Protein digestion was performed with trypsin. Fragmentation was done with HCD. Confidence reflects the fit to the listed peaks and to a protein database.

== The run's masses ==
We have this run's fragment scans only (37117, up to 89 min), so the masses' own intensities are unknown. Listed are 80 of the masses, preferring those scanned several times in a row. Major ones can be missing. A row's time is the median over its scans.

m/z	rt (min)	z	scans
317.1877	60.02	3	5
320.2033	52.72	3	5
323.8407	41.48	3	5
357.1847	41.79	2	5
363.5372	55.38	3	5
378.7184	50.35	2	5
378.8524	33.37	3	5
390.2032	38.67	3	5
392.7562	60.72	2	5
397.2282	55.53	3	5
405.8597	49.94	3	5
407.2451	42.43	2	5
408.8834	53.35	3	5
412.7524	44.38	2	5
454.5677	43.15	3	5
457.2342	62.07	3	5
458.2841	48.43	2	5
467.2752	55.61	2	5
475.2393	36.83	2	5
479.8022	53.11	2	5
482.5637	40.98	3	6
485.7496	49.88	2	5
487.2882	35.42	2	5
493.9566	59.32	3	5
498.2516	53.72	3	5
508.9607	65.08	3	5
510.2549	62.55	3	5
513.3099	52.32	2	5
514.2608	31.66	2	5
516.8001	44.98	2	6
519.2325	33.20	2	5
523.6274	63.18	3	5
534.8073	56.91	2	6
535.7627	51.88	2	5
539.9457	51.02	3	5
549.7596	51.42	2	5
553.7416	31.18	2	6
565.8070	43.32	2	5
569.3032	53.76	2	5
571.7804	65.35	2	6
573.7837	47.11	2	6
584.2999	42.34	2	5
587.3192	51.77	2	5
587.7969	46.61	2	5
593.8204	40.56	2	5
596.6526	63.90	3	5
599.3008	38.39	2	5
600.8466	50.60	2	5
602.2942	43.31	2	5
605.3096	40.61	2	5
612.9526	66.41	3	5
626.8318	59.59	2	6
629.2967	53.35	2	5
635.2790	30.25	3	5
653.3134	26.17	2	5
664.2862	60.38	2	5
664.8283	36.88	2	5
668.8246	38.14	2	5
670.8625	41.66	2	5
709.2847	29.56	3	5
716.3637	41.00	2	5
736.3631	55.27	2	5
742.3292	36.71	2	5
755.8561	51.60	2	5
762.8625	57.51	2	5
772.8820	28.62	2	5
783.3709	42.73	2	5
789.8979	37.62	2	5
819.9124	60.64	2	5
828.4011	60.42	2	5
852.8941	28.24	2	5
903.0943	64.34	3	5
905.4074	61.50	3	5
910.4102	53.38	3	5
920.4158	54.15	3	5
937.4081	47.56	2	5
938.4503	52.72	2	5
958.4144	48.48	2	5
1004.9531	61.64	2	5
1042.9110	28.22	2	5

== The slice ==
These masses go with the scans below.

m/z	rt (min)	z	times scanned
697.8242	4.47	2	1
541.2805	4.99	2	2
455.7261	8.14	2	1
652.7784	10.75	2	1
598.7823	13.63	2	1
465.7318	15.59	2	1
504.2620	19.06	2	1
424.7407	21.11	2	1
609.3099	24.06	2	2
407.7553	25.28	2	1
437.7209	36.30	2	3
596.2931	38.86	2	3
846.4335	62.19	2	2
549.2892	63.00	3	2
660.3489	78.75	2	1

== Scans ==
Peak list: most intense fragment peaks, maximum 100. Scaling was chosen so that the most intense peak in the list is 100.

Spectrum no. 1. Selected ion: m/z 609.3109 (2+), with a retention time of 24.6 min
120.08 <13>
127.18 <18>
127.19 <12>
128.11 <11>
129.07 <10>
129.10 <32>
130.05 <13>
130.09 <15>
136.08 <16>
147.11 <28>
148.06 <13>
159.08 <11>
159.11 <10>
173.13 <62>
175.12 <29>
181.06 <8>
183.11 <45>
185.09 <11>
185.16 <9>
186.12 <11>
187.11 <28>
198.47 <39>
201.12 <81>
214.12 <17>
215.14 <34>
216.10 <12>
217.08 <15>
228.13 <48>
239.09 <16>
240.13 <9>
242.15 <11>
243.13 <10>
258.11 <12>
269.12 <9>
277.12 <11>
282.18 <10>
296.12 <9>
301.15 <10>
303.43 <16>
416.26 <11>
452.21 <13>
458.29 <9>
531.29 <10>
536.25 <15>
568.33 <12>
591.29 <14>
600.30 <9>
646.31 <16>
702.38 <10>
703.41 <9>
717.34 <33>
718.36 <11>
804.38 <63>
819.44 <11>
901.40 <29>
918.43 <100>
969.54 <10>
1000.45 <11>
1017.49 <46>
Fragment annotation: 159.08 int SA; 173.13 a2; 175.12 y1; 183.11 b2-18; 186.12 int VN-28; 201.12 b2; 214.12 int VN; 242.15 int IQ; 282.18 b3-18; 301.15 int VNS; 416.26 y3; 531.29 y4; 600.30 precursor-18^2; 646.31 y5; 717.34 y6; 804.38 y7; 901.40 y8-17; 918.43 y8; 1017.49 y9
Possible sequences:
#1 VTVNSADDIQR	very strong

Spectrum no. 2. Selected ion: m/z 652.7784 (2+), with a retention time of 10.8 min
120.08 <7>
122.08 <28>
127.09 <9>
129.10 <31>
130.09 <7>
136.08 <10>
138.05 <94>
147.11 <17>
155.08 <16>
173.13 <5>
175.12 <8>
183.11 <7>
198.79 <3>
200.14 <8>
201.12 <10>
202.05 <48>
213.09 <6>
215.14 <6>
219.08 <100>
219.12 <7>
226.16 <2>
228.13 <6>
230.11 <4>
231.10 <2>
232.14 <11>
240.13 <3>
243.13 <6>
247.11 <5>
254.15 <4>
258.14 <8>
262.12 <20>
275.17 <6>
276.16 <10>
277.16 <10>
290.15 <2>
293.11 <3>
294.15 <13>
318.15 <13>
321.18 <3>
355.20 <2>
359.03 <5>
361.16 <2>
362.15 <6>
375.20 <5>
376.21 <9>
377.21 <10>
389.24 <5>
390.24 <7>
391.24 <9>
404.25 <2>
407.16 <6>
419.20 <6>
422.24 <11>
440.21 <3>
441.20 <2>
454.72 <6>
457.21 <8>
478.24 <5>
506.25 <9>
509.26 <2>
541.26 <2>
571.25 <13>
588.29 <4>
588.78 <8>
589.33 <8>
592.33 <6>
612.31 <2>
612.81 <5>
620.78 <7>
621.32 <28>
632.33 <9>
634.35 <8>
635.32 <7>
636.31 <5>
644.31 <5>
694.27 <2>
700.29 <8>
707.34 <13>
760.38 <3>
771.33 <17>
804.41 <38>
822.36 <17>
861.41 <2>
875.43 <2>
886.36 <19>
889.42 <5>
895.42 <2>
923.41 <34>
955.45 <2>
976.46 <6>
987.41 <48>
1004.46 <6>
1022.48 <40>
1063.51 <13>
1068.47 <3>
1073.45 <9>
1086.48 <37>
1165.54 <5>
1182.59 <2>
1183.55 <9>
Fragment annotation: 129.10 y1-18; 130.09 y1-17; 136.08 imm Y; 147.11 y1; 155.08 b2-64; 219.08 b2; 254.15 b3-64; 290.15 a3; 294.15 y2; 318.15 b3; 355.20 b4-64; 407.16 int ENY; 419.20 b4; 457.21 y3; 541.26 b6-64; 571.25 y4; 700.29 y5; 771.33 y6; 822.36 y7-64; 886.36 y7; 923.41 y8-64; 987.41 y8; 1022.48 y9-64; 1068.47 y9-18; 1086.48 y9
Possible sequences:
#1 AM[+15.9949]VTDAENYM[+15.9949]K	very strong

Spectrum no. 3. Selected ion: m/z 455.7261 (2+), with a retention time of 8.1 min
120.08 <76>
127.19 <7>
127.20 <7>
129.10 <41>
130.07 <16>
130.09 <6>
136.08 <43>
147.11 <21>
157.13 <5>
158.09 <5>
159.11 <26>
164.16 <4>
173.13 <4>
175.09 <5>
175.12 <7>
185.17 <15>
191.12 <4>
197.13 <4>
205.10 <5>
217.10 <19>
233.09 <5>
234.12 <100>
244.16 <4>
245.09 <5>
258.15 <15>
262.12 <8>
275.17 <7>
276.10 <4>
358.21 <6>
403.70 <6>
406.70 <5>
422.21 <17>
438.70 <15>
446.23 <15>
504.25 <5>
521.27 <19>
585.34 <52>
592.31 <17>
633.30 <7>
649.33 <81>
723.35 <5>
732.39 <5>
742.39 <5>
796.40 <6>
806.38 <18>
Fragment annotation: 120.08 imm F; 129.10 y1-18; 130.09 y1-17; 147.11 y1; 205.10 int FG; 234.12 a2; 245.09 b2-17; 258.15 y2-17; 262.12 b2; 275.17 y2; 276.10 int M[+15.9949]Q; 358.21 y3-64; 422.21 y3; 504.25 y4-17; 521.27 y4; 585.34 y6-64; 592.31 y5; 649.33 y6; 796.40 y7
Possible sequences:
#1 NFGAVM[+15.9949]QK	very strong

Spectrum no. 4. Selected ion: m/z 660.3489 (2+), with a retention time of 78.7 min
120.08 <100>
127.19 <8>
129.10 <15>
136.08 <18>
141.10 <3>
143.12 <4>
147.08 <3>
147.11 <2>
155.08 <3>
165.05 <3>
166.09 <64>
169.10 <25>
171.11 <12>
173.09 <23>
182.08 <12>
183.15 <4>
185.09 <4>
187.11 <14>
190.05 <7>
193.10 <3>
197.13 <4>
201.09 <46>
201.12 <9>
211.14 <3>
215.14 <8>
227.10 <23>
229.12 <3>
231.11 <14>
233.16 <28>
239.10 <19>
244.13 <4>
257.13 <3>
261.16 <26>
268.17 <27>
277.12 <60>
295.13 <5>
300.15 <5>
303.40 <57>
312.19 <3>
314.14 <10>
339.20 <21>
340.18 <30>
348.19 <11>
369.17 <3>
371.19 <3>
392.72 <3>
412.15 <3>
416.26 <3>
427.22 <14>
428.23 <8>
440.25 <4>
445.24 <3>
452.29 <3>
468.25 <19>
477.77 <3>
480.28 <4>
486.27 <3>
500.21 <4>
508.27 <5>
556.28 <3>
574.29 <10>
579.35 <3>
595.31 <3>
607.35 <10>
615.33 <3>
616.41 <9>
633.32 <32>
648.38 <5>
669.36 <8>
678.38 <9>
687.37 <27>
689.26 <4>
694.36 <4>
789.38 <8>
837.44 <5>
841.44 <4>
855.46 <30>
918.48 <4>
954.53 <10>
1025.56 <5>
Fragment annotation: 120.08 imm F; 141.10 int PA-28; 143.12 int AV-28; 166.09 y1; 169.10 int PA; 171.11 int AV; 173.09 int AE-28; 183.15 int LP-28; 185.09 int SP; 201.09 int AE; 201.12 int LS; 211.14 int LP; 227.10 int PE; 233.16 a2; 261.16 b2; 268.17 int PAV; 277.12 y2-18; 295.13 y2; 300.15 int VAE; 314.14 int SPE; 339.20 int PAVA; 340.18 int PEL; 348.19 b3; 427.22 int LSPE; 445.24 b4; 468.25 int PAVAE; 508.27 int PELPA; 556.28 b5-18; 574.29 b5; 607.35 int PELPAV; 633.32 y6; 669.36 b6-18; 687.37 b6; 837.44 b8-18; 855.46 b8; 954.53 b9; 1025.56 b10
Possible sequences:
#1 FLSPELPAVAEF	very strong

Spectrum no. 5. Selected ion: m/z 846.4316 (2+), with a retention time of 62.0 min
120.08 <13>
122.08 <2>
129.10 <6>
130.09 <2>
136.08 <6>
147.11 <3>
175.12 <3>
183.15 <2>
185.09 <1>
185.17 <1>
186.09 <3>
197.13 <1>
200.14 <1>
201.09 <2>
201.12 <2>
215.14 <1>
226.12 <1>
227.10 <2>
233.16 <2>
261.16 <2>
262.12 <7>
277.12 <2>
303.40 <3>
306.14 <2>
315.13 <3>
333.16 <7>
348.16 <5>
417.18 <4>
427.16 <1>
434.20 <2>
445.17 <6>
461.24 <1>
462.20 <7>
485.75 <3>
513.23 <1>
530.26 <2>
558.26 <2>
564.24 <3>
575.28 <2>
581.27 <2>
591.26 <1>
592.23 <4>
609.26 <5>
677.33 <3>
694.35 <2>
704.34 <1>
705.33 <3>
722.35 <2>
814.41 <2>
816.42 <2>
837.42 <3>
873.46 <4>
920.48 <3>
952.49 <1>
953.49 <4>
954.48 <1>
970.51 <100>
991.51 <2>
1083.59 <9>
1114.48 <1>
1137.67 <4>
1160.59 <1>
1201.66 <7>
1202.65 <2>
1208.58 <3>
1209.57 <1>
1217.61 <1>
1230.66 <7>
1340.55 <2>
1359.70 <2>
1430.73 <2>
Fragment annotation: 120.08 imm F; 175.12 y1; 186.09 int NA; 201.09 int AE; 201.12 int SI; 233.16 int FI-28; 261.16 int FI; 262.12 b2; 277.12 int EF; 315.13 int NAE; 333.16 b3; 348.16 int AEF; 434.20 a4; 445.17 b4-17; 461.24 int AEFI; 462.20 b4; 485.75 y10^2; 581.27 a5; 591.26 b5-18; 592.23 b5-17; 609.26 b5; 694.35 a6; 704.34 b6-18; 705.33 b6-17; 722.35 b6; 816.42 y8; 837.42 precursor-18^2; 873.46 y9; 952.49 y10-18; 953.49 y10-17; 970.51 y10; 1083.59 y11; 1230.66 y12; 1359.70 y13; 1430.73 y14
Possible sequences:
#1 FNAEFIPGGAAQNSIR	very strong

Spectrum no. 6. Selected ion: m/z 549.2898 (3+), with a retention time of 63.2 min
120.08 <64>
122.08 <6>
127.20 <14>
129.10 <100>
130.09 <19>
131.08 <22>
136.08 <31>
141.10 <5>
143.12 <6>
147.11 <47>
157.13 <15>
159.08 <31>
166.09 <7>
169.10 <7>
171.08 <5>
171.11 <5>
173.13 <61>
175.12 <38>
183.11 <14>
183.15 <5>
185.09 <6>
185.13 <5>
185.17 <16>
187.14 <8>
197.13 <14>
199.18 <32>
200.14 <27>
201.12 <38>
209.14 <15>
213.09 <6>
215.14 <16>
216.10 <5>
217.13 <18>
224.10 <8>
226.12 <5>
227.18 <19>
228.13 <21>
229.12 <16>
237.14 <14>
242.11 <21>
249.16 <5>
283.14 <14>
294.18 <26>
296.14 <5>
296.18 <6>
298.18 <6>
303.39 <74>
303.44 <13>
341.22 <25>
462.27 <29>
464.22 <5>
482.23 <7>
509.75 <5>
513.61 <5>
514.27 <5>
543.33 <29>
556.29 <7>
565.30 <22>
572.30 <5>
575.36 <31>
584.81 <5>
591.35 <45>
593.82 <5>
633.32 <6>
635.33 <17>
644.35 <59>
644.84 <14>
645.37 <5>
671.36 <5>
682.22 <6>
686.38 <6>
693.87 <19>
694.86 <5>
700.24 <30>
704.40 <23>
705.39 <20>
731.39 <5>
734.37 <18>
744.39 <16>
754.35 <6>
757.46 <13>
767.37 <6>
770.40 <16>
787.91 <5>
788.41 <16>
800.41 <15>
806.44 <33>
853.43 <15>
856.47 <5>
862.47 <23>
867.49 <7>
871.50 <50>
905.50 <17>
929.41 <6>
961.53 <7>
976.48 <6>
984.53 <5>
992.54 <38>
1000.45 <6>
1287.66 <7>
Fragment annotation: 120.08 imm F; 129.10 y1-18; 130.09 y1-17; 131.08 a2; 147.11 y1; 159.08 b2; 242.11 b3-18; 294.18 y2; 296.14 int TGH; 296.18 y5^2; 298.18 int PSL; 556.29 y10-18^2; 565.30 y10^2; 584.81 y11-18^2; 591.35 y5; 593.82 y11^2; 635.33 y12-18^2; 644.35 y12^2; 693.87 y13^2; 705.39 y6; 744.39 y14^2; 787.91 y15^2; 806.44 y7; 905.50 y8; 992.54 y9; 1287.66 y12
Possible sequences:
#1 ASTVTGHSVTNPSLFK	very strong

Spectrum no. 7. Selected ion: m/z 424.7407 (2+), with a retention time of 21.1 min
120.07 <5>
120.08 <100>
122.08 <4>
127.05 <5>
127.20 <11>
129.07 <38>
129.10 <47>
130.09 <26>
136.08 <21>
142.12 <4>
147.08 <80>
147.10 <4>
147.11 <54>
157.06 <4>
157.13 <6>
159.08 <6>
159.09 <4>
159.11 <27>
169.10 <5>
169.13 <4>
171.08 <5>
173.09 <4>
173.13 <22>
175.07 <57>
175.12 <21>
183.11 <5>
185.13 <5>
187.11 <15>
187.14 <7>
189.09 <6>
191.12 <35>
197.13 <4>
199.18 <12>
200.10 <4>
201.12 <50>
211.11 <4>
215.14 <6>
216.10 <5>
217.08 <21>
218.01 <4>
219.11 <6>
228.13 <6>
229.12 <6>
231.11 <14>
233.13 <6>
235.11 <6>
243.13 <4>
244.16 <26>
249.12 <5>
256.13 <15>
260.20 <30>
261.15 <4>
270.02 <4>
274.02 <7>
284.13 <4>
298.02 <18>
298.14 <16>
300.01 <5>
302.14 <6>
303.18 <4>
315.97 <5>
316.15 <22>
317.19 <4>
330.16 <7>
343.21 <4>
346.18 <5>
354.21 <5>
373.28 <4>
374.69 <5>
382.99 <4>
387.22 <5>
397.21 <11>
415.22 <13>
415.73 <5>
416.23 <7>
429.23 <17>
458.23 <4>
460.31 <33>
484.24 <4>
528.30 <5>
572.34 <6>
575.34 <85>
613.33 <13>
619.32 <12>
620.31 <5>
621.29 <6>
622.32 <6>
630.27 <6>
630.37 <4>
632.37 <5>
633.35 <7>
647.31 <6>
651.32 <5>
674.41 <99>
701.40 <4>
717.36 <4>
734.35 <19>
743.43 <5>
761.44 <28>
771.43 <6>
Fragment annotation: 129.10 y1-18; 130.09 y1-17; 147.08 a2; 147.11 y1; 157.06 b2-18; 175.07 b2; 256.13 b3-18; 260.20 y2; 298.14 int DSL-18; 302.14 int SVD; 316.15 int DSL; 373.28 y3; 415.22 int VDSL; 416.23 precursor-17^2; 429.23 int DSLI; 460.31 y4; 575.34 y5; 674.41 y6; 743.43 y7-18; 761.44 y7
Possible sequences:
#1 SSVDSLIK	very strong

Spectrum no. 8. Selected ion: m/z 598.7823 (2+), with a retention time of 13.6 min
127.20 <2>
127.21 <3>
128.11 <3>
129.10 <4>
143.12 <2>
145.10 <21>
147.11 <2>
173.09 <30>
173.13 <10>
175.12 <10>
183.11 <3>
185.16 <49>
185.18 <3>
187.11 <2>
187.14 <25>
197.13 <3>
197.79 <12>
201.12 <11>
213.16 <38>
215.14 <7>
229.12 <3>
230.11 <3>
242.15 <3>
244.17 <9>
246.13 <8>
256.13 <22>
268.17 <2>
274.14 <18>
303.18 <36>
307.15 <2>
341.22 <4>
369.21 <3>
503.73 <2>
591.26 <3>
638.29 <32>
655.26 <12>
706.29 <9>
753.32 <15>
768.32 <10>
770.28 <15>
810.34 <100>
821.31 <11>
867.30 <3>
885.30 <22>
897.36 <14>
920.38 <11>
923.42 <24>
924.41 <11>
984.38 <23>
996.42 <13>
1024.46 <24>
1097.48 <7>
Fragment annotation: 145.10 a2; 173.09 b2; 175.12 y1; 187.14 int TL-28; 197.13 int TL-18; 215.14 int TL; 256.13 b3-18; 274.14 b3; 303.18 y2; 369.21 b4-18; 503.73 y9-18^2; 638.29 y5; 753.32 y6; 810.34 y7; 923.42 y8; 1024.46 y9
Possible sequences:
#1 TATLGDGYDQR	very strong

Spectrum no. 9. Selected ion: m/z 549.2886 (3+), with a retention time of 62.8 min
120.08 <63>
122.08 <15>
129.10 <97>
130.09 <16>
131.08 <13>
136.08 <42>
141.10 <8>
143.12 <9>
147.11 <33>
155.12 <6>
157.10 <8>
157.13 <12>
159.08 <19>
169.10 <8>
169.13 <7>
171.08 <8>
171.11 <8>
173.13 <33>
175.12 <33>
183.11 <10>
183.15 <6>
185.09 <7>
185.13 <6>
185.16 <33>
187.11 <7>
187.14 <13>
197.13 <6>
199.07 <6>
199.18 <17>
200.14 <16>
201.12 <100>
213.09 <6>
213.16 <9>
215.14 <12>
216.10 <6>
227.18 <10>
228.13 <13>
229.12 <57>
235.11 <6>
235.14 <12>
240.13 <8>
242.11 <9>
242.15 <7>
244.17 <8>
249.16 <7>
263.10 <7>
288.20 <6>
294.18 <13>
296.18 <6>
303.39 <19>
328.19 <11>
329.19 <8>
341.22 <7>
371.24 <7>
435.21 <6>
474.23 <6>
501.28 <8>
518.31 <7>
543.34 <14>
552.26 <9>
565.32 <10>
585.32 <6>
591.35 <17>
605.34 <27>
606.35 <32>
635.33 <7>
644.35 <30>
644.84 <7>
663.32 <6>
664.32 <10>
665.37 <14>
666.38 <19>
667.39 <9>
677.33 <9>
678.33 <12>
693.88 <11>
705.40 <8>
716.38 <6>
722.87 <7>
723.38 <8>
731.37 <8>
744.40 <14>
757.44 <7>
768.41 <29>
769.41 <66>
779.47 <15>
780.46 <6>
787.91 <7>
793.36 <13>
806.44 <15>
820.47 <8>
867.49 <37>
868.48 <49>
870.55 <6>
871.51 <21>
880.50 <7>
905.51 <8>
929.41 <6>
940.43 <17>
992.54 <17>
Same precursor as scan 6 and at about the same time. Recurring here: scan 6's y6, y7, y8, y9, y12^2, y13^2, y14^2 and y15^2.
Fragment annotation: 120.08 imm F; 129.10 y1-18; 130.09 y1-17; 131.08 a2; 147.11 y1; 159.08 b2; 242.11 b3-18; 294.18 y2; 296.18 y5^2; 591.35 y5; 635.33 y12-18^2; 644.35 y12^2; 693.88 y13^2; 705.40 y6; 744.40 y14^2; 787.91 y15^2; 806.44 y7; 905.51 y8; 992.54 y9
Possible sequences:
#1 ASTVTGHSVTNPSLFK	very strong

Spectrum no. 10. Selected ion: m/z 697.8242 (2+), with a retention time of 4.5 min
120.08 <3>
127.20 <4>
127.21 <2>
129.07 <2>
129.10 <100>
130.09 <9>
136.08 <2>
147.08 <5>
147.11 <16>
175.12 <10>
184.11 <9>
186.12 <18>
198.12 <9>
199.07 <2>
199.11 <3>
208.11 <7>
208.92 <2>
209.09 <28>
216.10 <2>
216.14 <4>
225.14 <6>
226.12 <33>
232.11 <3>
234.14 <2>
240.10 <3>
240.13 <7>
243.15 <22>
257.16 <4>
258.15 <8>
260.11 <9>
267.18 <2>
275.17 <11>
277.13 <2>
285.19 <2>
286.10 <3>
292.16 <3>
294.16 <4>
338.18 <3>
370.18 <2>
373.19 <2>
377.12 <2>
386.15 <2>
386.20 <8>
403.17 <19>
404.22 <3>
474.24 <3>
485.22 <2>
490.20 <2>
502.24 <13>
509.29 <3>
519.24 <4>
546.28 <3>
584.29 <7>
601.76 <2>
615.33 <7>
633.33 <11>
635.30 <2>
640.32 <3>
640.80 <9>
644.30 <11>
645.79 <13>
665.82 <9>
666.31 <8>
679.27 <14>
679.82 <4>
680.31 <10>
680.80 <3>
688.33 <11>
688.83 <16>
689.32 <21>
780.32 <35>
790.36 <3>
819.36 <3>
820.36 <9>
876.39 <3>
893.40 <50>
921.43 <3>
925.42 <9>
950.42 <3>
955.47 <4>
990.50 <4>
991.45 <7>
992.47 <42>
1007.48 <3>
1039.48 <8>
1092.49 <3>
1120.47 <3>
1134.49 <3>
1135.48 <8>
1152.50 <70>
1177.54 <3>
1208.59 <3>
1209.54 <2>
Fragment annotation: 129.10 y1-18; 130.09 y1-17; 147.11 y1; 225.14 b2-18; 226.12 b2-17; 232.11 int C[+57.0215]V-28; 243.15 b2; 257.16 y2-18; 258.15 y2-17; 260.11 int C[+57.0215]V; 275.17 y2; 373.19 int C[+57.0215]VL; 377.12 int TC[+57.0215]D; 386.15 b3-17; 386.20 y3-18; 403.17 b3; 404.22 y3; 485.22 b4-17; 490.20 int LTC[+57.0215]D; 502.24 b4; 519.24 y4; 615.33 b5; 640.80 y10^2; 679.27 y5; 689.32 precursor-17^2; 780.32 y6; 876.39 y7-17; 893.40 y7; 992.47 y8; 1120.47 b9; 1134.49 y9-18; 1135.48 y9-17; 1152.50 y9
Possible sequences:
#1 NKC[+57.0215]VLTC[+57.0215]DEQK	very strong

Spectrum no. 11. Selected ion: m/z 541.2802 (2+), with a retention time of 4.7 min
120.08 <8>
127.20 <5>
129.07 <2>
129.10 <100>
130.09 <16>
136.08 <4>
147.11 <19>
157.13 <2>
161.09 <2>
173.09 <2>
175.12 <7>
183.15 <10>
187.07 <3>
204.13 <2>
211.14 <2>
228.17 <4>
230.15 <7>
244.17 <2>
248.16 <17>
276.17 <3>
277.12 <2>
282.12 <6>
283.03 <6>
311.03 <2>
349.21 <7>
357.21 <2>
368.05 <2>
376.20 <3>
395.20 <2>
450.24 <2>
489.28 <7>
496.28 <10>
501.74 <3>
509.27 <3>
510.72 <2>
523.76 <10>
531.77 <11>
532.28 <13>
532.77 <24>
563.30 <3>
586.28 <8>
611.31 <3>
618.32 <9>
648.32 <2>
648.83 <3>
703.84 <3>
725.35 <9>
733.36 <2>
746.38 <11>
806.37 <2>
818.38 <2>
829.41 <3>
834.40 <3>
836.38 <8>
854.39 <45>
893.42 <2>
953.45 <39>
Fragment annotation: 120.08 imm F; 129.10 y1-18; 130.09 y1-17; 147.11 y1; 211.14 b2-17; 228.17 b2; 230.15 y2-18; 248.16 y2; 349.21 y3; 357.21 b3; 496.28 y4; 532.28 precursor-18^2; 532.77 precursor-17^2; 586.28 b5; 611.31 y5; 725.35 y6; 834.40 b7; 836.38 y7-18; 854.39 y7; 953.45 y8
Possible sequences:
#1 KVENDFTTK	very strong

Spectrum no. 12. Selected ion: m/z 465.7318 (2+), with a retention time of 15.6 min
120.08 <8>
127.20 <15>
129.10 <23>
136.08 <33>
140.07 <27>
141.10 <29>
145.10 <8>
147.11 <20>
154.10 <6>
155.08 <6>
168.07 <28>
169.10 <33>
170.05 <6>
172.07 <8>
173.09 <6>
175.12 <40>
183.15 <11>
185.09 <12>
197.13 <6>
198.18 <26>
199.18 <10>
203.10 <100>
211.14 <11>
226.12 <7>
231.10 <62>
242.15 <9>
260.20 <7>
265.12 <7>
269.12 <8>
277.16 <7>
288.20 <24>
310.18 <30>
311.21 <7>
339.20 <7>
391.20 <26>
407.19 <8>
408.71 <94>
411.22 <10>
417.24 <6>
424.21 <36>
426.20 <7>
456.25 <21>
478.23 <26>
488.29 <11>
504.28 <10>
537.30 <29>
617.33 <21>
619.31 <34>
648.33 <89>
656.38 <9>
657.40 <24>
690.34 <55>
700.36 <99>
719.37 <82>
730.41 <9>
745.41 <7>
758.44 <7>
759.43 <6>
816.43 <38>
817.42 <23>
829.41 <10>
Fragment annotation: 129.10 y1-18; 136.08 imm Y; 147.11 y1; 203.10 a2; 231.10 b2; 310.18 y2; 391.20 int YLN; 407.19 y3-17; 424.21 y3; 537.30 y4; 700.36 y5; 829.41 y6
Possible sequences:
#1 TEYLNYK	very strong

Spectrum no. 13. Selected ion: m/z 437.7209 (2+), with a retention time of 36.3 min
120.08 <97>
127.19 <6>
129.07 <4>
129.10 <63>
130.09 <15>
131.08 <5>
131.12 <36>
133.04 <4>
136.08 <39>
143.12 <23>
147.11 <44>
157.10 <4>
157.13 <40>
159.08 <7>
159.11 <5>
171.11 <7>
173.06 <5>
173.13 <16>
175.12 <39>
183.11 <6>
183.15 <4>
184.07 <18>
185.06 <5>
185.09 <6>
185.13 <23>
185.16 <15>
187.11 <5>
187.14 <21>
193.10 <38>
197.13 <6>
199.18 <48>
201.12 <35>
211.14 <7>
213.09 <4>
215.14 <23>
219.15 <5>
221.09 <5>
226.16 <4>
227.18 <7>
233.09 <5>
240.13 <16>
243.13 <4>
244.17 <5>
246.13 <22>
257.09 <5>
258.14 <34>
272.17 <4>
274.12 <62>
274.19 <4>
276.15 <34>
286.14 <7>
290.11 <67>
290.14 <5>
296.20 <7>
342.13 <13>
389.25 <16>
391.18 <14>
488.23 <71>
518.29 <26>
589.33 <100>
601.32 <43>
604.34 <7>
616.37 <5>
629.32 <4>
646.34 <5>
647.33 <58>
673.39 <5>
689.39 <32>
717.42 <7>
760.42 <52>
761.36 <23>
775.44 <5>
Fragment annotation: 129.10 y1-18; 130.09 y1-17; 133.04 imm C(cam); 147.11 y1; 246.13 a2; 258.14 y2-18; 274.12 b2; 276.15 y2; 342.13 int PDE; 391.18 y3; 488.23 y4; 601.32 y5; 761.36 y6
Possible sequences:
#1 LC[+57.0215]LPDEK	weak
#2 LC[+57.0215]IPDEK	weak
The I/L forms fit the peaks equally well.

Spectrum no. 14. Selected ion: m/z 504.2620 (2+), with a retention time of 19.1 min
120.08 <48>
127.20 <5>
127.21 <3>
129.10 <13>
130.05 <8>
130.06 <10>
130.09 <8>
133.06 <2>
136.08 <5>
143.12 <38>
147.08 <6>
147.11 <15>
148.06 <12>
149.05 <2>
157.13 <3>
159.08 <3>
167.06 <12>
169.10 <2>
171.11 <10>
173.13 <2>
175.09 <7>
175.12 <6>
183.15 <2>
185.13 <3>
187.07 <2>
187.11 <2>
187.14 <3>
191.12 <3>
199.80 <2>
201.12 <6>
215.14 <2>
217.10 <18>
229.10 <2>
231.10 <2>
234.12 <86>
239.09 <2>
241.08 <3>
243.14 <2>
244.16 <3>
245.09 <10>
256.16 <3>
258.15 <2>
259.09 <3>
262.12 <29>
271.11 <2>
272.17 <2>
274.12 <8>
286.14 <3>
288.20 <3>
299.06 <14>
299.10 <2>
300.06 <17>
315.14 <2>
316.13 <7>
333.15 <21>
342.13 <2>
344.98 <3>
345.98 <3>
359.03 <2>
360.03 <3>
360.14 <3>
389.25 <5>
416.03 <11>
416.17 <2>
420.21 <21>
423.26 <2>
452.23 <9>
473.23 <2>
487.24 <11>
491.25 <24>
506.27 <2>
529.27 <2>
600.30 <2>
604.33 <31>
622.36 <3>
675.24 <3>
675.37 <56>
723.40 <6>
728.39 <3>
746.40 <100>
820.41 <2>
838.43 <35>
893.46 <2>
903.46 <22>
Fragment annotation: 120.08 imm F; 129.10 y1-18; 130.09 y1-17; 147.11 y1; 157.13 int AL-28; 159.08 int AS; 185.13 int AL; 187.07 int GE; 234.12 a2; 245.09 b2-17; 256.16 int AAL; 258.15 y2-18; 262.12 b2; 315.14 b3-18; 316.13 b3-17; 420.21 y4; 473.23 y5-18; 491.25 y5; 604.33 y6; 675.37 y7; 728.39 y8-18; 746.40 y8
Possible sequences:
#1 NFAALASGEK	very strong

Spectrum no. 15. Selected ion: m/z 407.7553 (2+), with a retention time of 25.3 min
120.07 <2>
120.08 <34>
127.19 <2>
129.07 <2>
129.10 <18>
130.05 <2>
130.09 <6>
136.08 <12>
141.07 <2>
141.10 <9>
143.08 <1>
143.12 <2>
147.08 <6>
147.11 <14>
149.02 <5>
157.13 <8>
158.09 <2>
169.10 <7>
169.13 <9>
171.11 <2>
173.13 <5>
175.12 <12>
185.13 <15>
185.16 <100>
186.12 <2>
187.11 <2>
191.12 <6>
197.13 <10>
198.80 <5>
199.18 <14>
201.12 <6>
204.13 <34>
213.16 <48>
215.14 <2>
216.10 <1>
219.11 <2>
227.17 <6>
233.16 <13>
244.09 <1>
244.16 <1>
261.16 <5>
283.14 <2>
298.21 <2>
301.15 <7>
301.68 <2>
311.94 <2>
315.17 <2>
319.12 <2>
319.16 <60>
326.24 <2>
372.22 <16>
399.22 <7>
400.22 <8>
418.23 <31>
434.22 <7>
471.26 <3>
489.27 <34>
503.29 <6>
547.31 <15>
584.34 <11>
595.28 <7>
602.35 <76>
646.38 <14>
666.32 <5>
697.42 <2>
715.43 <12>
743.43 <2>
Fragment annotation: 129.10 y1-18; 130.09 y1-17; 143.12 int AV-28; 147.11 y1; 157.13 int LA-28; 171.11 int AV; 185.13 int LA; 185.16 a2; 186.12 y2-18; 187.11 y2-17; 199.18 int LL-28; 204.13 y2; 213.16 b2; 227.17 int LL; 298.21 int LLA; 301.15 y3-18; 301.68 y6^2; 319.16 y3; 326.24 b3; 399.22 int LAVN[+0.9840]; 400.22 y4-18; 418.23 y4; 489.27 y5; 602.35 y6; 715.43 y7
Possible sequences:
#1 VLLAVN[+0.9840]GK	very strong

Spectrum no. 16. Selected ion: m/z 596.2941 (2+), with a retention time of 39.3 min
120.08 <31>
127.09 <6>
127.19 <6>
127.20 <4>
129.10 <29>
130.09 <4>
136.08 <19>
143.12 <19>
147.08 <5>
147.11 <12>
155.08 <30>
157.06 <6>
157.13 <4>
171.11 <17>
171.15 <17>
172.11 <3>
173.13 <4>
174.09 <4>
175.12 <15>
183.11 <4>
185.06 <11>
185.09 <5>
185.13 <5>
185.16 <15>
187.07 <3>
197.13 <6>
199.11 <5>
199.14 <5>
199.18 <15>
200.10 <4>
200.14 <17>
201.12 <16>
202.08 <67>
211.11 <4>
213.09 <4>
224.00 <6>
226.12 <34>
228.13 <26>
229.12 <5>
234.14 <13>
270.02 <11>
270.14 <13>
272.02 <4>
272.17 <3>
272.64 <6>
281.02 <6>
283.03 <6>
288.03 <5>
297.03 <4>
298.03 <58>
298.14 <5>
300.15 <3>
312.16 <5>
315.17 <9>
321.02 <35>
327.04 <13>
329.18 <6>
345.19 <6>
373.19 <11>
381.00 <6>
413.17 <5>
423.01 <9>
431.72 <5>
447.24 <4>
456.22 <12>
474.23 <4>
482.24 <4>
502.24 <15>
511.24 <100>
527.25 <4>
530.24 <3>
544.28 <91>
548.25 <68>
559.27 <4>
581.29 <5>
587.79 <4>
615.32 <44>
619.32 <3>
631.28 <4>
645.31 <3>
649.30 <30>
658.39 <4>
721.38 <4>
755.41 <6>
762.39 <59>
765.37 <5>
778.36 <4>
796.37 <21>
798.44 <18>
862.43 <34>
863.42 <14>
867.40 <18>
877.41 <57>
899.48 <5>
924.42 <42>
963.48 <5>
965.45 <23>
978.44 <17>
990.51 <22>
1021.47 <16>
Fragment annotation: 120.08 imm F; 174.09 a2; 175.12 y1; 185.06 b2-17; 202.08 b2; 272.64 y5^2; 298.14 b3-17; 315.17 b3; 373.19 y7-17^2; 413.17 b4-17; 447.24 y4; 527.25 y5-17; 544.28 y5; 615.32 y6; 631.28 b6-17; 762.39 y7; 877.41 y8; 990.51 y9
Possible sequences:
#1 SNLDFAPSQGR	very strong

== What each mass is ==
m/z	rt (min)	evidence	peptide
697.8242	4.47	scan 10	NKC[+57.0215]VLTC[+57.0215]DEQK
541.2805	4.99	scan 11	KVENDFTTK
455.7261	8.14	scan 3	NFGAVM[+15.9949]QK
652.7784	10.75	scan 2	AM[+15.9949]VTDAENYM[+15.9949]K
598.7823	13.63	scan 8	TATLGDGYDQR
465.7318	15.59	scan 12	TEYLNYK
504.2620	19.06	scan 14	NFAALASGEK
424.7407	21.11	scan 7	SSVDSLIK
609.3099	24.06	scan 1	VTVNSADDIQR
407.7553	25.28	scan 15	VLLAVN[+0.9840]GK
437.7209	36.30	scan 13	LC[+57.0215]LPDEK (I or L uncertain)
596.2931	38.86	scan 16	SNLDFAPSQGR
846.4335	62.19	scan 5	FNAEFIPGGAAQNSIR
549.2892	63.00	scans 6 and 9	ASTVTGHSVTNPSLFK
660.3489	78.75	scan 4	FLSPELPAVAEF